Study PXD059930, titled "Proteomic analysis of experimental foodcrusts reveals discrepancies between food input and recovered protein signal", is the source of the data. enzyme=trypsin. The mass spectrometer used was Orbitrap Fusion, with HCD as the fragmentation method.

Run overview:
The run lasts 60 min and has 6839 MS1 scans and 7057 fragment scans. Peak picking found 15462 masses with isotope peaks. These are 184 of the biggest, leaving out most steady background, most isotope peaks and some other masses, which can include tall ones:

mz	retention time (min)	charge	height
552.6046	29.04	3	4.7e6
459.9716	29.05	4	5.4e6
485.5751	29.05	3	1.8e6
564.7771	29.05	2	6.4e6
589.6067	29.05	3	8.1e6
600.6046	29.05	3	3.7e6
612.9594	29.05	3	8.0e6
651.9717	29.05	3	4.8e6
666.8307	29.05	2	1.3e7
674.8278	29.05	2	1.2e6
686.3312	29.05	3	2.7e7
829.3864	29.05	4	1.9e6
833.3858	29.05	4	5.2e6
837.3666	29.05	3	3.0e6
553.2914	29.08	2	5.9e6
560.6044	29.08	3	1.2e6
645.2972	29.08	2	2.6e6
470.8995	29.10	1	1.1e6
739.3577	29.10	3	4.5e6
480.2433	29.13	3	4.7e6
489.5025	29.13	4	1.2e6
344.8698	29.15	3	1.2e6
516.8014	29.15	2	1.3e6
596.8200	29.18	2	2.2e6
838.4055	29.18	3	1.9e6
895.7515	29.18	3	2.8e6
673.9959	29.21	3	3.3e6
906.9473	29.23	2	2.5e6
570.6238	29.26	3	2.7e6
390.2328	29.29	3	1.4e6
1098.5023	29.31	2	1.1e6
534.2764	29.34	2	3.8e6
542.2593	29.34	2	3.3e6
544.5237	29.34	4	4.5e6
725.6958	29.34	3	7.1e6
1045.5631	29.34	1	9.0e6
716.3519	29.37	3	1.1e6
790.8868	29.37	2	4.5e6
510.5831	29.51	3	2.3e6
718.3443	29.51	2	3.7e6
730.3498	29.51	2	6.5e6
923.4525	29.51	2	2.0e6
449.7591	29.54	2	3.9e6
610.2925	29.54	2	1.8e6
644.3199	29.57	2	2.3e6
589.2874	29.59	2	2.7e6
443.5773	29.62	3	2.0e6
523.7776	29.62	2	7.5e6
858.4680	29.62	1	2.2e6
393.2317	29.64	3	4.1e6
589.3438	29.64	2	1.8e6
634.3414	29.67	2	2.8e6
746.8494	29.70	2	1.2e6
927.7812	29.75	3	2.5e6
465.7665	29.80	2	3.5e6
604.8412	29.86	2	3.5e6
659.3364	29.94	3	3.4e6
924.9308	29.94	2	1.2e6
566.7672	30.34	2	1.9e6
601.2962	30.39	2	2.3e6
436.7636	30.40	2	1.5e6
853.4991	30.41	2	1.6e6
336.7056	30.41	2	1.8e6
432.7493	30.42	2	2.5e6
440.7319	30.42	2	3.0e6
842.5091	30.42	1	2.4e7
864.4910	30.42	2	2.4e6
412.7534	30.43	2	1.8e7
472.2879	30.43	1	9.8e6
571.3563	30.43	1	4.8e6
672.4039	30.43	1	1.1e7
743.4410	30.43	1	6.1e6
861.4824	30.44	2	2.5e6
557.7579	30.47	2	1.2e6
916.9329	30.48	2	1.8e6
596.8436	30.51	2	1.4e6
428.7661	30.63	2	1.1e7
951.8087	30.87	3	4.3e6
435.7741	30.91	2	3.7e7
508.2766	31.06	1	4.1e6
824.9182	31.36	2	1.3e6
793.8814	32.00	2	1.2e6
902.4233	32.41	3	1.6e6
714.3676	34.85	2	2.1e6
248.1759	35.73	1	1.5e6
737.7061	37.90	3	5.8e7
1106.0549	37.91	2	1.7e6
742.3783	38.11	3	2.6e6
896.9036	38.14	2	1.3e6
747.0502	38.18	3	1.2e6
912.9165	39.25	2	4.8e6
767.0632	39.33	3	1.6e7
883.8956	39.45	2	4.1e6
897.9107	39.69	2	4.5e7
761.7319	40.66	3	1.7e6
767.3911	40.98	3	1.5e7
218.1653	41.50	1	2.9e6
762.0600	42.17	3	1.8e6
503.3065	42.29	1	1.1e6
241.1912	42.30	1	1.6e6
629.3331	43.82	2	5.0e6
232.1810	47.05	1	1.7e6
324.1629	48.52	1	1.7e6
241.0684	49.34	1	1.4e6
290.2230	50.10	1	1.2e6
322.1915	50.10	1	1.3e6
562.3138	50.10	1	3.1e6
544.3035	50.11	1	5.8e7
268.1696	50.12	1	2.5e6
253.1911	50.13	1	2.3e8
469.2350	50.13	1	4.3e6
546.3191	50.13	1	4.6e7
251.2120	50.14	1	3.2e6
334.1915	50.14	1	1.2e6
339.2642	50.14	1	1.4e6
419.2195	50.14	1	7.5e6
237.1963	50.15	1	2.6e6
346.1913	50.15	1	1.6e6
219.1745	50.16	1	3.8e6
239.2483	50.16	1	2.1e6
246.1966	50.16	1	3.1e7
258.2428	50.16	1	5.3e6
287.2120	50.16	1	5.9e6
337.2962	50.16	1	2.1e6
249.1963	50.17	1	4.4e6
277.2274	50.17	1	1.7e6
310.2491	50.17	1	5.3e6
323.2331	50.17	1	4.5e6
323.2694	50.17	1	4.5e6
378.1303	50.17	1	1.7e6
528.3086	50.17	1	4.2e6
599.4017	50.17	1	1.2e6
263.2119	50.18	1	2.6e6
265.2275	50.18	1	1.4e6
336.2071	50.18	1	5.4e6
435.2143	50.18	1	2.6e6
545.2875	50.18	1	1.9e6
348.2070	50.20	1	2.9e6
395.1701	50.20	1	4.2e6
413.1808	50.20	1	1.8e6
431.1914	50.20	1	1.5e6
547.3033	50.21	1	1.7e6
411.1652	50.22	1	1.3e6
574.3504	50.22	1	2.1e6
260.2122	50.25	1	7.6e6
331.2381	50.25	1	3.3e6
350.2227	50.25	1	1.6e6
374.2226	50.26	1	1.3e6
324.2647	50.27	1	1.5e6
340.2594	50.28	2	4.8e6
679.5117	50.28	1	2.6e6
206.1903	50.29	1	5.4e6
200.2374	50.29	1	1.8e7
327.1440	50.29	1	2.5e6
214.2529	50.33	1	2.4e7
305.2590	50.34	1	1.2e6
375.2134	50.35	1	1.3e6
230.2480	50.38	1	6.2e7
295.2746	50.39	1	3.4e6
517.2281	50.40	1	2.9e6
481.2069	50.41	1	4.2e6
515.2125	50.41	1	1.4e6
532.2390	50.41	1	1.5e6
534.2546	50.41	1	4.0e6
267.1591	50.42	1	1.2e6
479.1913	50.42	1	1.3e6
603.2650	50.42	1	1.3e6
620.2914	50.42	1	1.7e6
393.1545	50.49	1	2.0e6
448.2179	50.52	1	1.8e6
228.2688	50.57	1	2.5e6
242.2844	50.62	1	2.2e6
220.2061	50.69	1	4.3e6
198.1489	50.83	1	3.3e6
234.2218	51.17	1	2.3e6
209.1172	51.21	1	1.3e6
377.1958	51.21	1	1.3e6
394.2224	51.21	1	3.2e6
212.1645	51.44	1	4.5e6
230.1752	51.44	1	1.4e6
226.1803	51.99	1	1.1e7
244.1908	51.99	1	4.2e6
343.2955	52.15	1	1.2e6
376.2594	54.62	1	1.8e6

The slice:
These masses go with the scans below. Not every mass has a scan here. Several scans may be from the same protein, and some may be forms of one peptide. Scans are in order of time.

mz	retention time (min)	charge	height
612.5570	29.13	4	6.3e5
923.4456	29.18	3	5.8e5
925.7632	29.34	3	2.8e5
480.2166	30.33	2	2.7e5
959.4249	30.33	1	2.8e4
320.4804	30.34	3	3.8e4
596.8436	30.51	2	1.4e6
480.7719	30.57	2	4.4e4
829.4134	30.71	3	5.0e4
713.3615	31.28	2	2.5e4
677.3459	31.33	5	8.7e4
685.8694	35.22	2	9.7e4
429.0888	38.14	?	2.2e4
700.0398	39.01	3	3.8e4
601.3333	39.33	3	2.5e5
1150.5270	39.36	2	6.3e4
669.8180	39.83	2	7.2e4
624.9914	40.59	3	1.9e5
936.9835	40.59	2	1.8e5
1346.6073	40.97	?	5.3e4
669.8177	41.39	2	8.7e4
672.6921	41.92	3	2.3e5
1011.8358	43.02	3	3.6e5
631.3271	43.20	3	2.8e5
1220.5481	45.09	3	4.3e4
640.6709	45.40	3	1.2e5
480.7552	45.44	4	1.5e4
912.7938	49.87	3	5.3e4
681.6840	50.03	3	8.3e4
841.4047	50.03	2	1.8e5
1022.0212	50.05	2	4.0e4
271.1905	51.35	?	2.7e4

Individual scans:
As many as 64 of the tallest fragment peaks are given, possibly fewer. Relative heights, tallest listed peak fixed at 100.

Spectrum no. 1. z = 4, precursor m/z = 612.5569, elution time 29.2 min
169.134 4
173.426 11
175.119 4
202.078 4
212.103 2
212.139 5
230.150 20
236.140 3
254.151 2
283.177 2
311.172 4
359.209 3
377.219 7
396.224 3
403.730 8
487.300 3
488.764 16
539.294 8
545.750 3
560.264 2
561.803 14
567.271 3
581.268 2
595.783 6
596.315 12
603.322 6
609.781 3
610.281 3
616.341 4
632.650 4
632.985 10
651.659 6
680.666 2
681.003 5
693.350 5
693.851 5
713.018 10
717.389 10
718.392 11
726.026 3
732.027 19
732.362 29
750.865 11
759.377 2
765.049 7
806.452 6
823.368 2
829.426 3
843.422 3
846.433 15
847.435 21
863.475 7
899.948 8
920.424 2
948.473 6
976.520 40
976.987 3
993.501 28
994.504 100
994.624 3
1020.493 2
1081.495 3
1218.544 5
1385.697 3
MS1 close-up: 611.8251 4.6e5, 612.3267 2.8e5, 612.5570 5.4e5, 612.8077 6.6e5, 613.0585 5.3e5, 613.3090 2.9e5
Peak identities:
y1 175.119
b3-H2O 236.140
b3 254.151
a4 283.177
b4 311.172
int PP(+15.99)GK 396.224
y8++ 403.730
y10++ 488.764
y5 539.294
y6 596.315
y20+++ 632.650
y20+++ iso1 632.985
y21+++ 651.659
y22+++ 680.666
y22+++ iso1 681.003
y15++ 693.350
y15++ iso1 693.851
y23+++ 713.018
b25+++ 726.026
y24+++ 732.027
y24+++ iso1 732.362
y16++ 750.865
y25+++ 765.049
y8 806.452
y18++ 843.422
y9 863.475
y19++ 899.948
y20++ 948.473
y10 976.520
y21++ 976.987
y22++ 1020.493
y15 1385.697
Peptide candidates:
  GPVGPSGPP(+15.99)GKDGASGHP(+15.99)GPIGPP(+15.99)GPR (medium)
Source protein: Collagen alpha-1(III) chain (COL3A1, P04258, Bos taurus), if the peptide is right

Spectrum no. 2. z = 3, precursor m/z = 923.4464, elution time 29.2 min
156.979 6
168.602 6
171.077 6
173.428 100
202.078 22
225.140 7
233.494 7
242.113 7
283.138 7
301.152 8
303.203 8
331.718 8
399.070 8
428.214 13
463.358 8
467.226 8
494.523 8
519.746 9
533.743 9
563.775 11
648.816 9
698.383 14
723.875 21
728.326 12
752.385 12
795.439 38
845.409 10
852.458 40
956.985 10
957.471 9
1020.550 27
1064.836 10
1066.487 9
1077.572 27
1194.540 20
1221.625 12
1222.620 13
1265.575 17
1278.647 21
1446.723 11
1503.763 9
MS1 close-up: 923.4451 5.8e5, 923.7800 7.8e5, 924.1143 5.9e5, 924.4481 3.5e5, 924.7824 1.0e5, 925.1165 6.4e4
Peak identities:
int P(+15.99)G 171.077
b3 242.113
int GPQ 283.138
y3 303.203
int P(+15.99)GEK 428.214
int PP(+15.99)GAAG 467.226
b12++ 533.743
y7 698.383
y17++ 723.875
y18++ 752.385
y8 795.439
y9 852.458
y23++ 956.985
y23++ iso1 957.471
y11 1020.550
b12 1066.487
y12 1077.572
b14 1194.540
y14 1221.625
y14 iso1 1222.620
b15 1265.575
y15 1278.647
y17 1446.723
y18 1503.763
Peptide candidates:
  GAP(+15.99)GEKGEGGPP(+15.99)GAAGPAGGSGPAGPP(+15.99)GPQGVK (very low)
Source protein: Collagen alpha-1(III) chain (COL3A1, P04258, Bos taurus), if the peptide is right

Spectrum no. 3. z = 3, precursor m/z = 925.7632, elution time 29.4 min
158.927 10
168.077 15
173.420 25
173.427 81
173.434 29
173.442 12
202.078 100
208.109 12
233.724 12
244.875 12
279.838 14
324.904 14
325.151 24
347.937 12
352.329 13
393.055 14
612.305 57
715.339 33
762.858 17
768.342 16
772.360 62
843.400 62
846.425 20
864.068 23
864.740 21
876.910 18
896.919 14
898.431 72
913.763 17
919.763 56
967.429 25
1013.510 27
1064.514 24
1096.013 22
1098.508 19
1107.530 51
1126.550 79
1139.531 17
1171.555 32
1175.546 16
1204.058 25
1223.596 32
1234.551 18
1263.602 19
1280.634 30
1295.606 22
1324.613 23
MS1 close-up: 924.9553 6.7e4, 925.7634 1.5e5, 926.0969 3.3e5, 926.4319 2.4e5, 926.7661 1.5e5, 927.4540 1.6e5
Peak identities:
b2-H2O 168.077
int GPP(+15.99)G 325.151
y13++ 612.305
y7 715.339
y16++ 762.858
b17-NH3++ 768.342
y8 772.360
y9 843.400
y28+++ 864.068
p-H2O+++ 919.763
b11-NH3 967.429
y11 1013.510
y23++ 1096.013
y24-CH4SO++ 1107.530
y12 1126.550
y24++ 1139.531
y13 1223.596
b14-NH3 1234.551
y14-NH3 1263.602
y14 1280.634
y28++ 1295.606
Peptide candidates:
  QGPSGASGERGPP(+15.99)GPM(+15.99)GPP(+15.99)GLAGPP(+15.99)GESGR (very low)
  QGPSGASGERGPP(+15.99)GP(+15.99)MGPP(+15.99)GLAGPP(+15.99)GESGR (very low)
Positional isomers that this scan does not fully resolve.
Source protein: Collagen alpha-1(I) chain (COL1A1, P02453, Bos taurus), if the peptide is right

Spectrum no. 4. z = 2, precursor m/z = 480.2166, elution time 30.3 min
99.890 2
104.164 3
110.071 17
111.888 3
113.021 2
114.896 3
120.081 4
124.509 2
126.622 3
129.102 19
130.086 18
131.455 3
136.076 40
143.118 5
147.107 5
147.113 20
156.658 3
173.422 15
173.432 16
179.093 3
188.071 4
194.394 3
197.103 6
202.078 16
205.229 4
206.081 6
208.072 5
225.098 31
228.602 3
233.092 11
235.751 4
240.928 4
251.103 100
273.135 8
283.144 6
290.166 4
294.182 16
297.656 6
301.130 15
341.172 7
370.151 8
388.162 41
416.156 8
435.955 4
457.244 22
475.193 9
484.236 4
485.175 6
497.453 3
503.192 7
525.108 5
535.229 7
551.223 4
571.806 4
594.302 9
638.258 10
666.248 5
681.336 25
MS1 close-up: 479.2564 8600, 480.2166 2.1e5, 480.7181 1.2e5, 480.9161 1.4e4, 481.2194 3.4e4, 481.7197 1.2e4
Peak identities:
immonium H 110.071
immonium F 120.081
y1-H2O 129.102
y1-NH3 130.086
immonium Y 136.076
y1 147.113
int SH-CO 197.103
int SH 225.098
a2 251.103
int HY-CO 273.135
y2 294.182
y4++ 297.656
int HY 301.130
y5++ 341.172
int YSH-H2O 370.151
int YSH 388.162
y3 457.244
a4 475.193
b4-H2O 485.175
b4 503.192
int SHYF 535.229
int YSHY 551.223
y4 594.302
a5 638.258
b5 666.248
y5 681.336
Peptide candidates:
  DYSHYFK (fairly high)
Source protein: Keratin, type I cytoskeletal 19 (KRT19, P08728, Bos taurus) (or a close relative)

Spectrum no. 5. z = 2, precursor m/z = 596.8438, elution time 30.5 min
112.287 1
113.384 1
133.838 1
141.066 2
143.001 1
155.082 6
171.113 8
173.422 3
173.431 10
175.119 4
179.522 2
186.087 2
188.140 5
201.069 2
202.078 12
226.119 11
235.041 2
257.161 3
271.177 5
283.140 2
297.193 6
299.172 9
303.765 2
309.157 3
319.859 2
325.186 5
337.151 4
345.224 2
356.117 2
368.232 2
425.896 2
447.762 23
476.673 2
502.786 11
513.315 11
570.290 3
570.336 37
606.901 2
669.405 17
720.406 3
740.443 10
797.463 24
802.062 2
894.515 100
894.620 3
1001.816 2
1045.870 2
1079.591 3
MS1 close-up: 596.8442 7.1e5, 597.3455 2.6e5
Peak identities:
int PG 155.082
b2 171.113
y1 175.119
int GQ 186.087
int QP 226.119
a3 271.177
int GQP 283.140
b3 299.172
int PGAV 325.186
y3 345.224
y10++ 447.762
y5 513.315
y6 570.336
y7 669.405
y8 740.443
y9 797.463
y10 894.515
y12 1079.591
Peptide candidates:
  IGQPGAVGPAGIR (high)
Source protein: Collagen alpha-2(I) chain (COL1A2, P02465, Bos taurus)

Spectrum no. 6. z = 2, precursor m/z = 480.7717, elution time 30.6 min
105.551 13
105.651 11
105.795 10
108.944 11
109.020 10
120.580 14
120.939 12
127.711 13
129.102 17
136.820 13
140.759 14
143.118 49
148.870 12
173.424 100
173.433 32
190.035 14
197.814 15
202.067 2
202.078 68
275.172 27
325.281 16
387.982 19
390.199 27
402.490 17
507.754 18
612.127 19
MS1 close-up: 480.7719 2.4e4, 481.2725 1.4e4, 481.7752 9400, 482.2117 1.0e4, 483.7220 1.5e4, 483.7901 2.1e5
Peak identities: -
Peptide candidates: no reliable match

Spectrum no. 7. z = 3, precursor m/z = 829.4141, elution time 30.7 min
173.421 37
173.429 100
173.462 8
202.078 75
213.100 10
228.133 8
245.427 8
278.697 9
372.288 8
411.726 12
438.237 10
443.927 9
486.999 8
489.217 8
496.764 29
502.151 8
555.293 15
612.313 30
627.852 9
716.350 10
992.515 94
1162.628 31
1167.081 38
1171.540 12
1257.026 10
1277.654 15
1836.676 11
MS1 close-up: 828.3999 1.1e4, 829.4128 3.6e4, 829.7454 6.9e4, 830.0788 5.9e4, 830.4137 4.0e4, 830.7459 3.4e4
Peak identities:
y8++ 411.726
int P(+15.99)GPIG 438.237
y10++ 496.764
y5 555.293
y6 612.313
y10 992.515
y12 1162.628
Peptide candidates:
  GPP(+15.99)GSAGSP(+15.99)GKDGLNGLP(+15.99)GPIGP(+15.99)P(+15.99)GPR (very low)
  GPP(+15.99)GSAGSP(+15.99)GKDGLNGLP(+15.99)GPIGPP(+15.99)GP(+15.99)R (very low)
Positional isomers that this scan does not fully resolve.
Source protein: Collagen alpha-1(I) chain (COL1A1, P02453, Bos taurus), if the peptide is right

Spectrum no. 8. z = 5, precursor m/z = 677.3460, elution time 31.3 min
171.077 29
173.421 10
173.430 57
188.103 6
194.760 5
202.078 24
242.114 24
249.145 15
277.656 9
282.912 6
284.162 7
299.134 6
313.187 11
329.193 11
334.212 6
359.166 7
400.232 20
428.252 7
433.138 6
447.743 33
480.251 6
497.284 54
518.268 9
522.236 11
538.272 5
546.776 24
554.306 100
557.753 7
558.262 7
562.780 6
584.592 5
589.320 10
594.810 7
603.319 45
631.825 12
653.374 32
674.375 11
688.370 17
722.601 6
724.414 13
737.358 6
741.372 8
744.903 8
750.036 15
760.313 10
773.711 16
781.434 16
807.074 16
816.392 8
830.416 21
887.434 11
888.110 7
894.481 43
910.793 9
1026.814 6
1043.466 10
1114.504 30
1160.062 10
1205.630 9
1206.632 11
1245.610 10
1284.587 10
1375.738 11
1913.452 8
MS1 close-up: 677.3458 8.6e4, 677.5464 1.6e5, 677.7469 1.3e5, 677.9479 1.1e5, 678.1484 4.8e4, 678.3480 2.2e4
Peak identities: -
Peptide candidates: no confident match

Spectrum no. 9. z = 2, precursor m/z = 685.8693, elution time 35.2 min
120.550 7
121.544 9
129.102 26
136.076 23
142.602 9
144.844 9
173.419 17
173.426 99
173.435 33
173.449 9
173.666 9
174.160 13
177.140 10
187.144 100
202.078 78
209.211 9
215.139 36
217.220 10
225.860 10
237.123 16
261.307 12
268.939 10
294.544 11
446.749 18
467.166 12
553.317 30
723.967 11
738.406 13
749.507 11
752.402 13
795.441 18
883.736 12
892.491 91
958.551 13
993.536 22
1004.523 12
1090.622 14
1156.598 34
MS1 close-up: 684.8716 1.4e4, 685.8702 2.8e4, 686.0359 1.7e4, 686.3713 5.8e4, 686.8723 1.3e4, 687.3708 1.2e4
Peak identities:
immonium Y 136.076
a2 187.144
b2 215.139
y8++ 446.749
y6 738.406
y7 795.441
y8 892.491
y9 993.536
y10 1156.598
Peptide candidates:
  TIYTPGSTVLYR (fairly high)
Source protein: Complement C3 (C3, Q2UVX4, Bos taurus)

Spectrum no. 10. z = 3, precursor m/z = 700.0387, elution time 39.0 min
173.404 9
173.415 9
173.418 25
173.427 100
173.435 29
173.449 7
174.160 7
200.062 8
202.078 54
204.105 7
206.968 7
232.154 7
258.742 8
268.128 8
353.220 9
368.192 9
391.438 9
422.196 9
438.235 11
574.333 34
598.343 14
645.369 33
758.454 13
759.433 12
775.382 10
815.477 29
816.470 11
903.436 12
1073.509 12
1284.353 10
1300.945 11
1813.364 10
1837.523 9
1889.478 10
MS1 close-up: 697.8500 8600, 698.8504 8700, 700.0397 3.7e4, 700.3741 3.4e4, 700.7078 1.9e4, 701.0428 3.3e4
Peak identities:
int P(+15.99)GP 268.128
int P(+15.99)GPLG 438.235
y6 574.333
y13++ 598.343
y7 645.369
y8 758.454
y17++ 759.433
b9 775.382
y9 815.477
y9 iso1 816.470
b11 903.436
b13 1073.509
Peptide candidates:
  GAP(+15.99)GPQGPPGAP(+15.99)GPLGIAGLTGAR (very low)
Source protein: Collagen alpha-1(III) chain (COL3A1, P04258, Bos taurus), if the peptide is right

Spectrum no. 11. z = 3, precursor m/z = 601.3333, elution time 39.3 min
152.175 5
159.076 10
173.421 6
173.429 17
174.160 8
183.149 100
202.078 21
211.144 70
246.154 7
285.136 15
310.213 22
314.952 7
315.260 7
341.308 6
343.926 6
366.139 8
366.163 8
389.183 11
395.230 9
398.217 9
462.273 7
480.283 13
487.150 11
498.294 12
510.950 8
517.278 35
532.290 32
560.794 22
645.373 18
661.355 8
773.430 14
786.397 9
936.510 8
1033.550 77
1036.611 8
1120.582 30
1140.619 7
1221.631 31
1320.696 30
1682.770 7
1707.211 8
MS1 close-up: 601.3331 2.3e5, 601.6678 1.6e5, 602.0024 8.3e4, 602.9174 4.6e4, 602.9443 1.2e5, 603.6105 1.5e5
Peak identities:
b2 159.076
int IP-CO 183.149
int IP 211.144
int HF 285.136
int PIV 310.213
int PYQ 389.183
y3 395.230
int IHF 398.217
int PIVTS 498.294
y13+++ 510.950
y8++ 517.278
y4 532.290
y9++ 560.794
y5 645.373
y6 773.430
int PYQIHF 786.397
y8 1033.550
y9 1120.582
y10 1221.631
y11 1320.696
Peptide candidates:
  TGIPIVTSPYQIHFTK (high)
Source protein: Complement C3 (C3, Q2UVX4, Bos taurus)

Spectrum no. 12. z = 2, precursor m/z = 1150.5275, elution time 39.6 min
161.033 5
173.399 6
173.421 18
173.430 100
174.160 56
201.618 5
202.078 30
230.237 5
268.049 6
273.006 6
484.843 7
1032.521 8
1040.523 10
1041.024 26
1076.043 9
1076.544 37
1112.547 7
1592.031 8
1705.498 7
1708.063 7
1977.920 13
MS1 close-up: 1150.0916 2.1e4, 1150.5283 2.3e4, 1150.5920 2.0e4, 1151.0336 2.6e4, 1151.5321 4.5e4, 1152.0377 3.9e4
Peak identities: -
Peptide candidates: unassigned

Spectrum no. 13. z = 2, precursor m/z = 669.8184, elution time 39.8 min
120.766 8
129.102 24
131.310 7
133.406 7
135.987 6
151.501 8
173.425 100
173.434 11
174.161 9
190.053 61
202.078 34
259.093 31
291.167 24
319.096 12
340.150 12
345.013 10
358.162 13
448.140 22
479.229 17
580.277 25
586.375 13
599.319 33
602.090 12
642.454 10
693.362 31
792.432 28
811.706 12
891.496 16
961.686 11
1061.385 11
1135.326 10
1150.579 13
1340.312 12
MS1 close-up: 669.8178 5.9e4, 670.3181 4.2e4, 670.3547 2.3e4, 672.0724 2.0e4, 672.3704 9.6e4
Peak identities:
y1-H2O 129.102
b1 190.053
y3 291.167
b2 319.096
int EEV-H2O 340.150
int EEV 358.162
b3 448.140
y5 479.229
y6 580.277
y7 693.362
y8 792.432
y9 891.496
Peptide candidates:
  (+42.01)-M(+15.99)EEVVITGMSGK (high)
Source protein: Fatty acid synthase (FASN, Q71SP7, Bos taurus)

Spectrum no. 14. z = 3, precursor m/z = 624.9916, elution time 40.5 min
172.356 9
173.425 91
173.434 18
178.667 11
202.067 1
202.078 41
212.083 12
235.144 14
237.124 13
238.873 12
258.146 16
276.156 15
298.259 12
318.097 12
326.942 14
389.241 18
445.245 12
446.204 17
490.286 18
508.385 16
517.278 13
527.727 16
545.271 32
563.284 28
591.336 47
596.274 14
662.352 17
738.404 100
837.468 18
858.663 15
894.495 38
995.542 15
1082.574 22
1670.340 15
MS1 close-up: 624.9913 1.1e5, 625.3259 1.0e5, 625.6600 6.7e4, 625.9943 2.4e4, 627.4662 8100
Peak identities:
y2-H2O 258.146
y2 276.156
y3 389.241
b5-H2O 446.204
y4 490.286
b6-H2O 545.271
b6 563.284
y5 591.336
b7 662.352
y6 738.404
y7 837.468
y8 894.495
y9 995.542
y10 1082.574
Peptide candidates:
  AGATYVVESTGVFTTIEK (high)
Source protein: Glyceraldehyde-3-phosphate dehydrogenase (gapdh, Q2A665, Salmo salar)

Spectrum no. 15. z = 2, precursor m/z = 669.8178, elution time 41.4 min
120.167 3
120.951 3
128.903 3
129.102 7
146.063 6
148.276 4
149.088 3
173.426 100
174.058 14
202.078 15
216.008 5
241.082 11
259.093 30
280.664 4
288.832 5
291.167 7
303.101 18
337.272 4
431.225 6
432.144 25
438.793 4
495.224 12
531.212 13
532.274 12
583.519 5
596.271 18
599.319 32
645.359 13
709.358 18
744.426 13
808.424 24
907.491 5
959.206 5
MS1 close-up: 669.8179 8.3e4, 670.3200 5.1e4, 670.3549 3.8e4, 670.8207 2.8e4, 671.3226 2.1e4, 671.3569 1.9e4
Peak identities:
y1-H2O 129.102
a1 146.063
b1 174.058
y3 291.167
b2 303.101
y5-CH4SO 431.225
b3 432.144
y5 495.224
b4 531.212
y6-CH4SO 532.274
y6 596.271
y7-CH4SO 645.359
y7 709.358
y8-CH4SO 744.426
y8 808.424
y9 907.491
Peptide candidates:
  (+42.01)-MEEVVITGM(+15.99)SGK (high)
Source protein: Fatty acid synthase (FASN, Q71SP7, Bos taurus)

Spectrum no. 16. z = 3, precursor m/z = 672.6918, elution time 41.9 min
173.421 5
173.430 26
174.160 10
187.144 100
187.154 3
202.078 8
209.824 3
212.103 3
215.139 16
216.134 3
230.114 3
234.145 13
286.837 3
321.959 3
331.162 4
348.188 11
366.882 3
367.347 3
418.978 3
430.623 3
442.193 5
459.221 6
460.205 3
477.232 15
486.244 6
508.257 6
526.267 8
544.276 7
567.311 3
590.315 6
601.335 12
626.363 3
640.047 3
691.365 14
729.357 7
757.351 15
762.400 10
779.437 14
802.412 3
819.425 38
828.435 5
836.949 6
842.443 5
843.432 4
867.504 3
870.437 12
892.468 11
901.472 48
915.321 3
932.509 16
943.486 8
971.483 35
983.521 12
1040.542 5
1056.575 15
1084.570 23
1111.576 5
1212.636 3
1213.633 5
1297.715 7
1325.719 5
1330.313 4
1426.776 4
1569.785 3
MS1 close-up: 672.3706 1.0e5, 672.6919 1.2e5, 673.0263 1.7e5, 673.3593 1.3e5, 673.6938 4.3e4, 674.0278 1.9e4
Peak identities:
a2 187.144
b2 215.139
y2-H2O 216.134
y4-H2O++ 230.114
y2 234.145
y3-NH3 331.162
y3 348.188
y4-H2O 459.221
y4-NH3 460.205
y4 477.232
b8++ 486.244
y5 590.315
y6 691.365
y7 762.400
y14++ 779.437
y8 819.425
y15-NH3++ 828.435
y15++ 836.949
b7 843.432
y16-H2O++ 892.468
y16++ 901.472
y9 932.509
a8 943.486
b8 971.483
a9 1056.575
b9 1084.570
a12 1297.715
b12 1325.719
b13 1426.776
Peptide candidates:
  TIEDLRDQILGATIENSK (high)
Source protein: Keratin, type I cytoskeletal 19 (KRT19, P08728, Bos taurus) (or a close relative)

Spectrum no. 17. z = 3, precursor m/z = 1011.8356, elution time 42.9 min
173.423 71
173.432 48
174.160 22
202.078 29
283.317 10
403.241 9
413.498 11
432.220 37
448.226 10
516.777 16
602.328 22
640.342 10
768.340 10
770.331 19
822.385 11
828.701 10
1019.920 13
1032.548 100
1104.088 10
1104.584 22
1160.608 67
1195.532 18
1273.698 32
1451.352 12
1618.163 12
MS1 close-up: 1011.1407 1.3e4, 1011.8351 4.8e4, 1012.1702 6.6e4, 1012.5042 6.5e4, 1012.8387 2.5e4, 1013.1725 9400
Peak identities:
y4 432.220
y10++ 516.777
y6 602.328
b9 770.331
y10 1032.548
y23++ 1104.088
y23++ iso1 1104.584
y12 1160.608
b14 1195.532
y13 1273.698
Peptide candidates:
  GPSGEP(+15.99)GTAGPP(+15.99)GTP(+15.99)GPQGLLGAP(+15.99)GFLGLP(+15.99)GSR (very low)
Source protein: Collagen alpha-2(I) chain (COL1A2, P02465, Bos taurus), if the peptide is right

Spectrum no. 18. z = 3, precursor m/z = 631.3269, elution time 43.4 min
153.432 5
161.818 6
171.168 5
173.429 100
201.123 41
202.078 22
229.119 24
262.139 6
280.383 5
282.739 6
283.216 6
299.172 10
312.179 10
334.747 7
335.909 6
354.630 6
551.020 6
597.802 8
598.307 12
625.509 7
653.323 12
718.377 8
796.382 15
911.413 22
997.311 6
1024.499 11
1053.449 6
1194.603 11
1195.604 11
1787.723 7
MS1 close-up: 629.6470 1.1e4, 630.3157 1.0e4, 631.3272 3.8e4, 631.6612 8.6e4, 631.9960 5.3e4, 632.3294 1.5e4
Peak identities:
a2 201.123
b2 229.119
int LQG 299.172
y2 312.179
y10++ 597.802
y11-NH3++ 653.323
y12++ 718.377
y6 796.382
y7 911.413
y8 1024.499
y10 1194.603
y10 iso1 1195.604
Peptide candidates:
  DLVELQGLIDAHFEHR (fairly high)
Source protein: Fast myotomal muscle troponin-T isoform X1 (LOC100136357, B5DGZ6, Salmo salar)

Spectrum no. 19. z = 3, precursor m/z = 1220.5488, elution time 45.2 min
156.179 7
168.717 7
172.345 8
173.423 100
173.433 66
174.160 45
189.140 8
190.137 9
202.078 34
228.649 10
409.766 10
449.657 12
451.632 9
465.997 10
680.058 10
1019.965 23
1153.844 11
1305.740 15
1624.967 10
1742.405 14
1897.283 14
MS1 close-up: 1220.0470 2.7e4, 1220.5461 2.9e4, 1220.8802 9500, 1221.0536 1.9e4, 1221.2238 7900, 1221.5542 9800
Peak identities: -
Peptide candidates: not identified

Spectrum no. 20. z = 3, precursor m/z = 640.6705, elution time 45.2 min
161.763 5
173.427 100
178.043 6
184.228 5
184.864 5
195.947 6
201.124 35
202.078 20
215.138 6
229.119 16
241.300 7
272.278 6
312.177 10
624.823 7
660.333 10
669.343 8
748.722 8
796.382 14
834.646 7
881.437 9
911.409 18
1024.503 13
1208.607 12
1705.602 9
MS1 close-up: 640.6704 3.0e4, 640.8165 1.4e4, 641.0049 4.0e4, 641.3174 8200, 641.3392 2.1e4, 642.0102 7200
Peak identities:
a2 201.124
b2 229.119
y2 312.177
y11-NH3++ 660.333
y6 796.382
y7 911.409
y8 1024.503
y10 1208.607
Peptide candidates:
  DLIELQALIDAHFEHR (fairly high)
Source protein: a variant or close relative of Fast myotomal muscle troponin-T isoform X1 (LOC100136357, B5DGZ6, Salmo salar)

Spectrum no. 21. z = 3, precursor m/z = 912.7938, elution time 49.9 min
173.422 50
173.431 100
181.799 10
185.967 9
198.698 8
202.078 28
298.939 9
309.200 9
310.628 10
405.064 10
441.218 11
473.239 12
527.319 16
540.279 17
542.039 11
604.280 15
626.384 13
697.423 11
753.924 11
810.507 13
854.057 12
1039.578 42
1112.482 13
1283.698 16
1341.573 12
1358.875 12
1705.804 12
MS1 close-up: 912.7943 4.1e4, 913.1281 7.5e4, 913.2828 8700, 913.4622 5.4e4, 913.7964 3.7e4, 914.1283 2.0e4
Peak identities:
y3 441.218
int DPFI 473.239
b5 527.319
y4-CH4SO 540.279
y4 604.280
b6 626.384
b7 697.423
b8 810.507
b10 1039.578
y8 1112.482
b12 1283.698
Peptide candidates:
  KGVEIVAINDPFIDLDYMVYM(+15.99)FK (fairly high)
Source protein: Glyceraldehyde-3-phosphate dehydrogenase (gapdh, Q2A665, Salmo salar)

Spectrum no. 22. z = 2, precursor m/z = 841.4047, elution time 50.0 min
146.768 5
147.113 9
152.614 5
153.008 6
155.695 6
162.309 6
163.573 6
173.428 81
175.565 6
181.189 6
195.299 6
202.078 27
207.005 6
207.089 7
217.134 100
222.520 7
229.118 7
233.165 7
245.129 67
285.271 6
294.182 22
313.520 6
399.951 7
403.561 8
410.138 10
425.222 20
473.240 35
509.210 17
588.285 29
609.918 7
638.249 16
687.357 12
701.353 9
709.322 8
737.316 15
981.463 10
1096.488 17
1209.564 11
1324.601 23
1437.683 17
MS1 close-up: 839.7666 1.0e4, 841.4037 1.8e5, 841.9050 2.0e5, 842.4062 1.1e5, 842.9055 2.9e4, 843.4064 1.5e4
Peak identities:
y1 147.113
a2 217.134
int ID 229.118
b2 245.129
y2 294.182
int DYM 410.138
y3 425.222
b4 473.240
int DYMV 509.210
y4 588.285
y5 687.357
b6 701.353
y7 981.463
y8 1096.488
y9 1209.564
y10 1324.601
y11 1437.683
Peptide candidates:
  PFIDLDYMVYMFK (high)
Source protein: Glyceraldehyde-3-phosphate dehydrogenase (gapdh, Q2A665, Salmo salar)

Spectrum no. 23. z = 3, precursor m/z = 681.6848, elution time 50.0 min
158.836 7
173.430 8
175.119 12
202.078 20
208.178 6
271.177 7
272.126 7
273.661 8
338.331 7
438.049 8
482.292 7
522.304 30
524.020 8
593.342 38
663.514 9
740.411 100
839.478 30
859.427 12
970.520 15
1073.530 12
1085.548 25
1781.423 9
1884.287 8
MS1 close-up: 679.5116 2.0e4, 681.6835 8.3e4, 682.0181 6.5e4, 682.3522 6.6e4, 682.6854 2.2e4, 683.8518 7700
Peak identities:
y1 175.119
y2-NH3 271.177
int GVD 272.126
y4 522.304
y5 593.342
y6 740.411
y7 839.478
b8 859.427
y8 970.520
b10 1073.530
y9 1085.548
Peptide candidates:
  LQFGVEQGVDMVFASFIR (fairly high)
Source protein: Pyruvate kinase (pk, B5DGU1, Salmo salar)

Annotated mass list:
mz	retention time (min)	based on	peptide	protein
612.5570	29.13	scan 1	GPVGPSGPP(+15.99)GKDGASGHP(+15.99)GPIGPP(+15.99)GPR (uncertain)	COL3A1, if the peptide is right
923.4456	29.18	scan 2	GAP(+15.99)GEKGEGGPP(+15.99)GAAGPAGGSGPAGPP(+15.99)GPQGVK (only a guess)	COL3A1, if the peptide is right
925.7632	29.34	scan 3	QGPSGASGERGPP(+15.99)GPM(+15.99)GPP(+15.99)GLAGPP(+15.99)GESGR (only a guess)	COL1A1, if the peptide is right
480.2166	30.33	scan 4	DYSHYFK	KRT19 (or a close relative)
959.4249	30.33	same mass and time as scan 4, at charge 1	DYSHYFK	KRT19 (or a close relative)
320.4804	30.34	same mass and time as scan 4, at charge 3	DYSHYFK	KRT19 (or a close relative)
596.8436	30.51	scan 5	IGQPGAVGPAGIR	COL1A2
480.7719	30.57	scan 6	unknown	-
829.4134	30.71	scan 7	GPP(+15.99)GSAGSP(+15.99)GKDGLNGLP(+15.99)GPIGP(+15.99)P(+15.99)GPR (only a guess)	COL1A1, if the peptide is right
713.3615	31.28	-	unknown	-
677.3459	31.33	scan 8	unknown	-
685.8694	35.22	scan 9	TIYTPGSTVLYR	C3
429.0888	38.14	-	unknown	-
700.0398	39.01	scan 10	GAP(+15.99)GPQGPPGAP(+15.99)GPLGIAGLTGAR (only a guess)	COL3A1, if the peptide is right
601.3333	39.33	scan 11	TGIPIVTSPYQIHFTK	C3
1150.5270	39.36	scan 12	unknown	-
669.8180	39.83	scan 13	(+42.01)-M(+15.99)EEVVITGMSGK	FASN
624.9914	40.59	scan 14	AGATYVVESTGVFTTIEK	gapdh
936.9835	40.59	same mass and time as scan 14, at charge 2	AGATYVVESTGVFTTIEK	gapdh
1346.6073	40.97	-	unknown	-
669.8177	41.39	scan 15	(+42.01)-MEEVVITGM(+15.99)SGK	FASN
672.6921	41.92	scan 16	TIEDLRDQILGATIENSK	KRT19 (or a close relative)
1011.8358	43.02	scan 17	GPSGEP(+15.99)GTAGPP(+15.99)GTP(+15.99)GPQGLLGAP(+15.99)GFLGLP(+15.99)GSR (only a guess)	COL1A2, if the peptide is right
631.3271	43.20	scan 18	DLVELQGLIDAHFEHR	Fast myotomal muscle troponin-T isoform X1 (B5DGZ6)
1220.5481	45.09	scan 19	unknown	-
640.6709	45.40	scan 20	DLIELQALIDAHFEHR	a variant or close relative of Fast myotomal muscle troponin-T isoform X1 (B5DGZ6)
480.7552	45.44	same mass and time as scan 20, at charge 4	DLIELQALIDAHFEHR	a variant or close relative of Fast myotomal muscle troponin-T isoform X1 (B5DGZ6)
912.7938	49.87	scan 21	KGVEIVAINDPFIDLDYMVYM(+15.99)FK	gapdh
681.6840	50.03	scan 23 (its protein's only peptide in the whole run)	LQFGVEQGVDMVFASFIR	Pyruvate kinase (B5DGU1) (rests on one peptide)
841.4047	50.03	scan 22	PFIDLDYMVYMFK	gapdh
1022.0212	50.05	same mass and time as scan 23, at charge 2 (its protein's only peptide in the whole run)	LQFGVEQGVDMVFASFIR	Pyruvate kinase (B5DGU1) (rests on one peptide)
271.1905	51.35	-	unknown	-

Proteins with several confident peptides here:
- Scans 4 and 16: 2 peptides of Keratin, type I cytoskeletal 19 (KRT19, P08728, Bos taurus). These scans cover residues 125-149 of its 399 residues.
- Scans 9 and 11: 2 peptides of Complement C3 (C3, Q2UVX4, Bos taurus). These scans cover residues 136-147 and 343-358 of its 1661 residues.
- Scans 14, 21 and 22: 3 peptides of Glyceraldehyde-3-phosphate dehydrogenase (gapdh, Q2A665, Salmo salar). These scans cover residues 25-47 and 89-106 of its 334 residues.
- Scans 18 and 20: 2 peptides of Fast myotomal muscle troponin-T isoform X1 (LOC100136357, B5DGZ6, Salmo salar) or of its close relatives.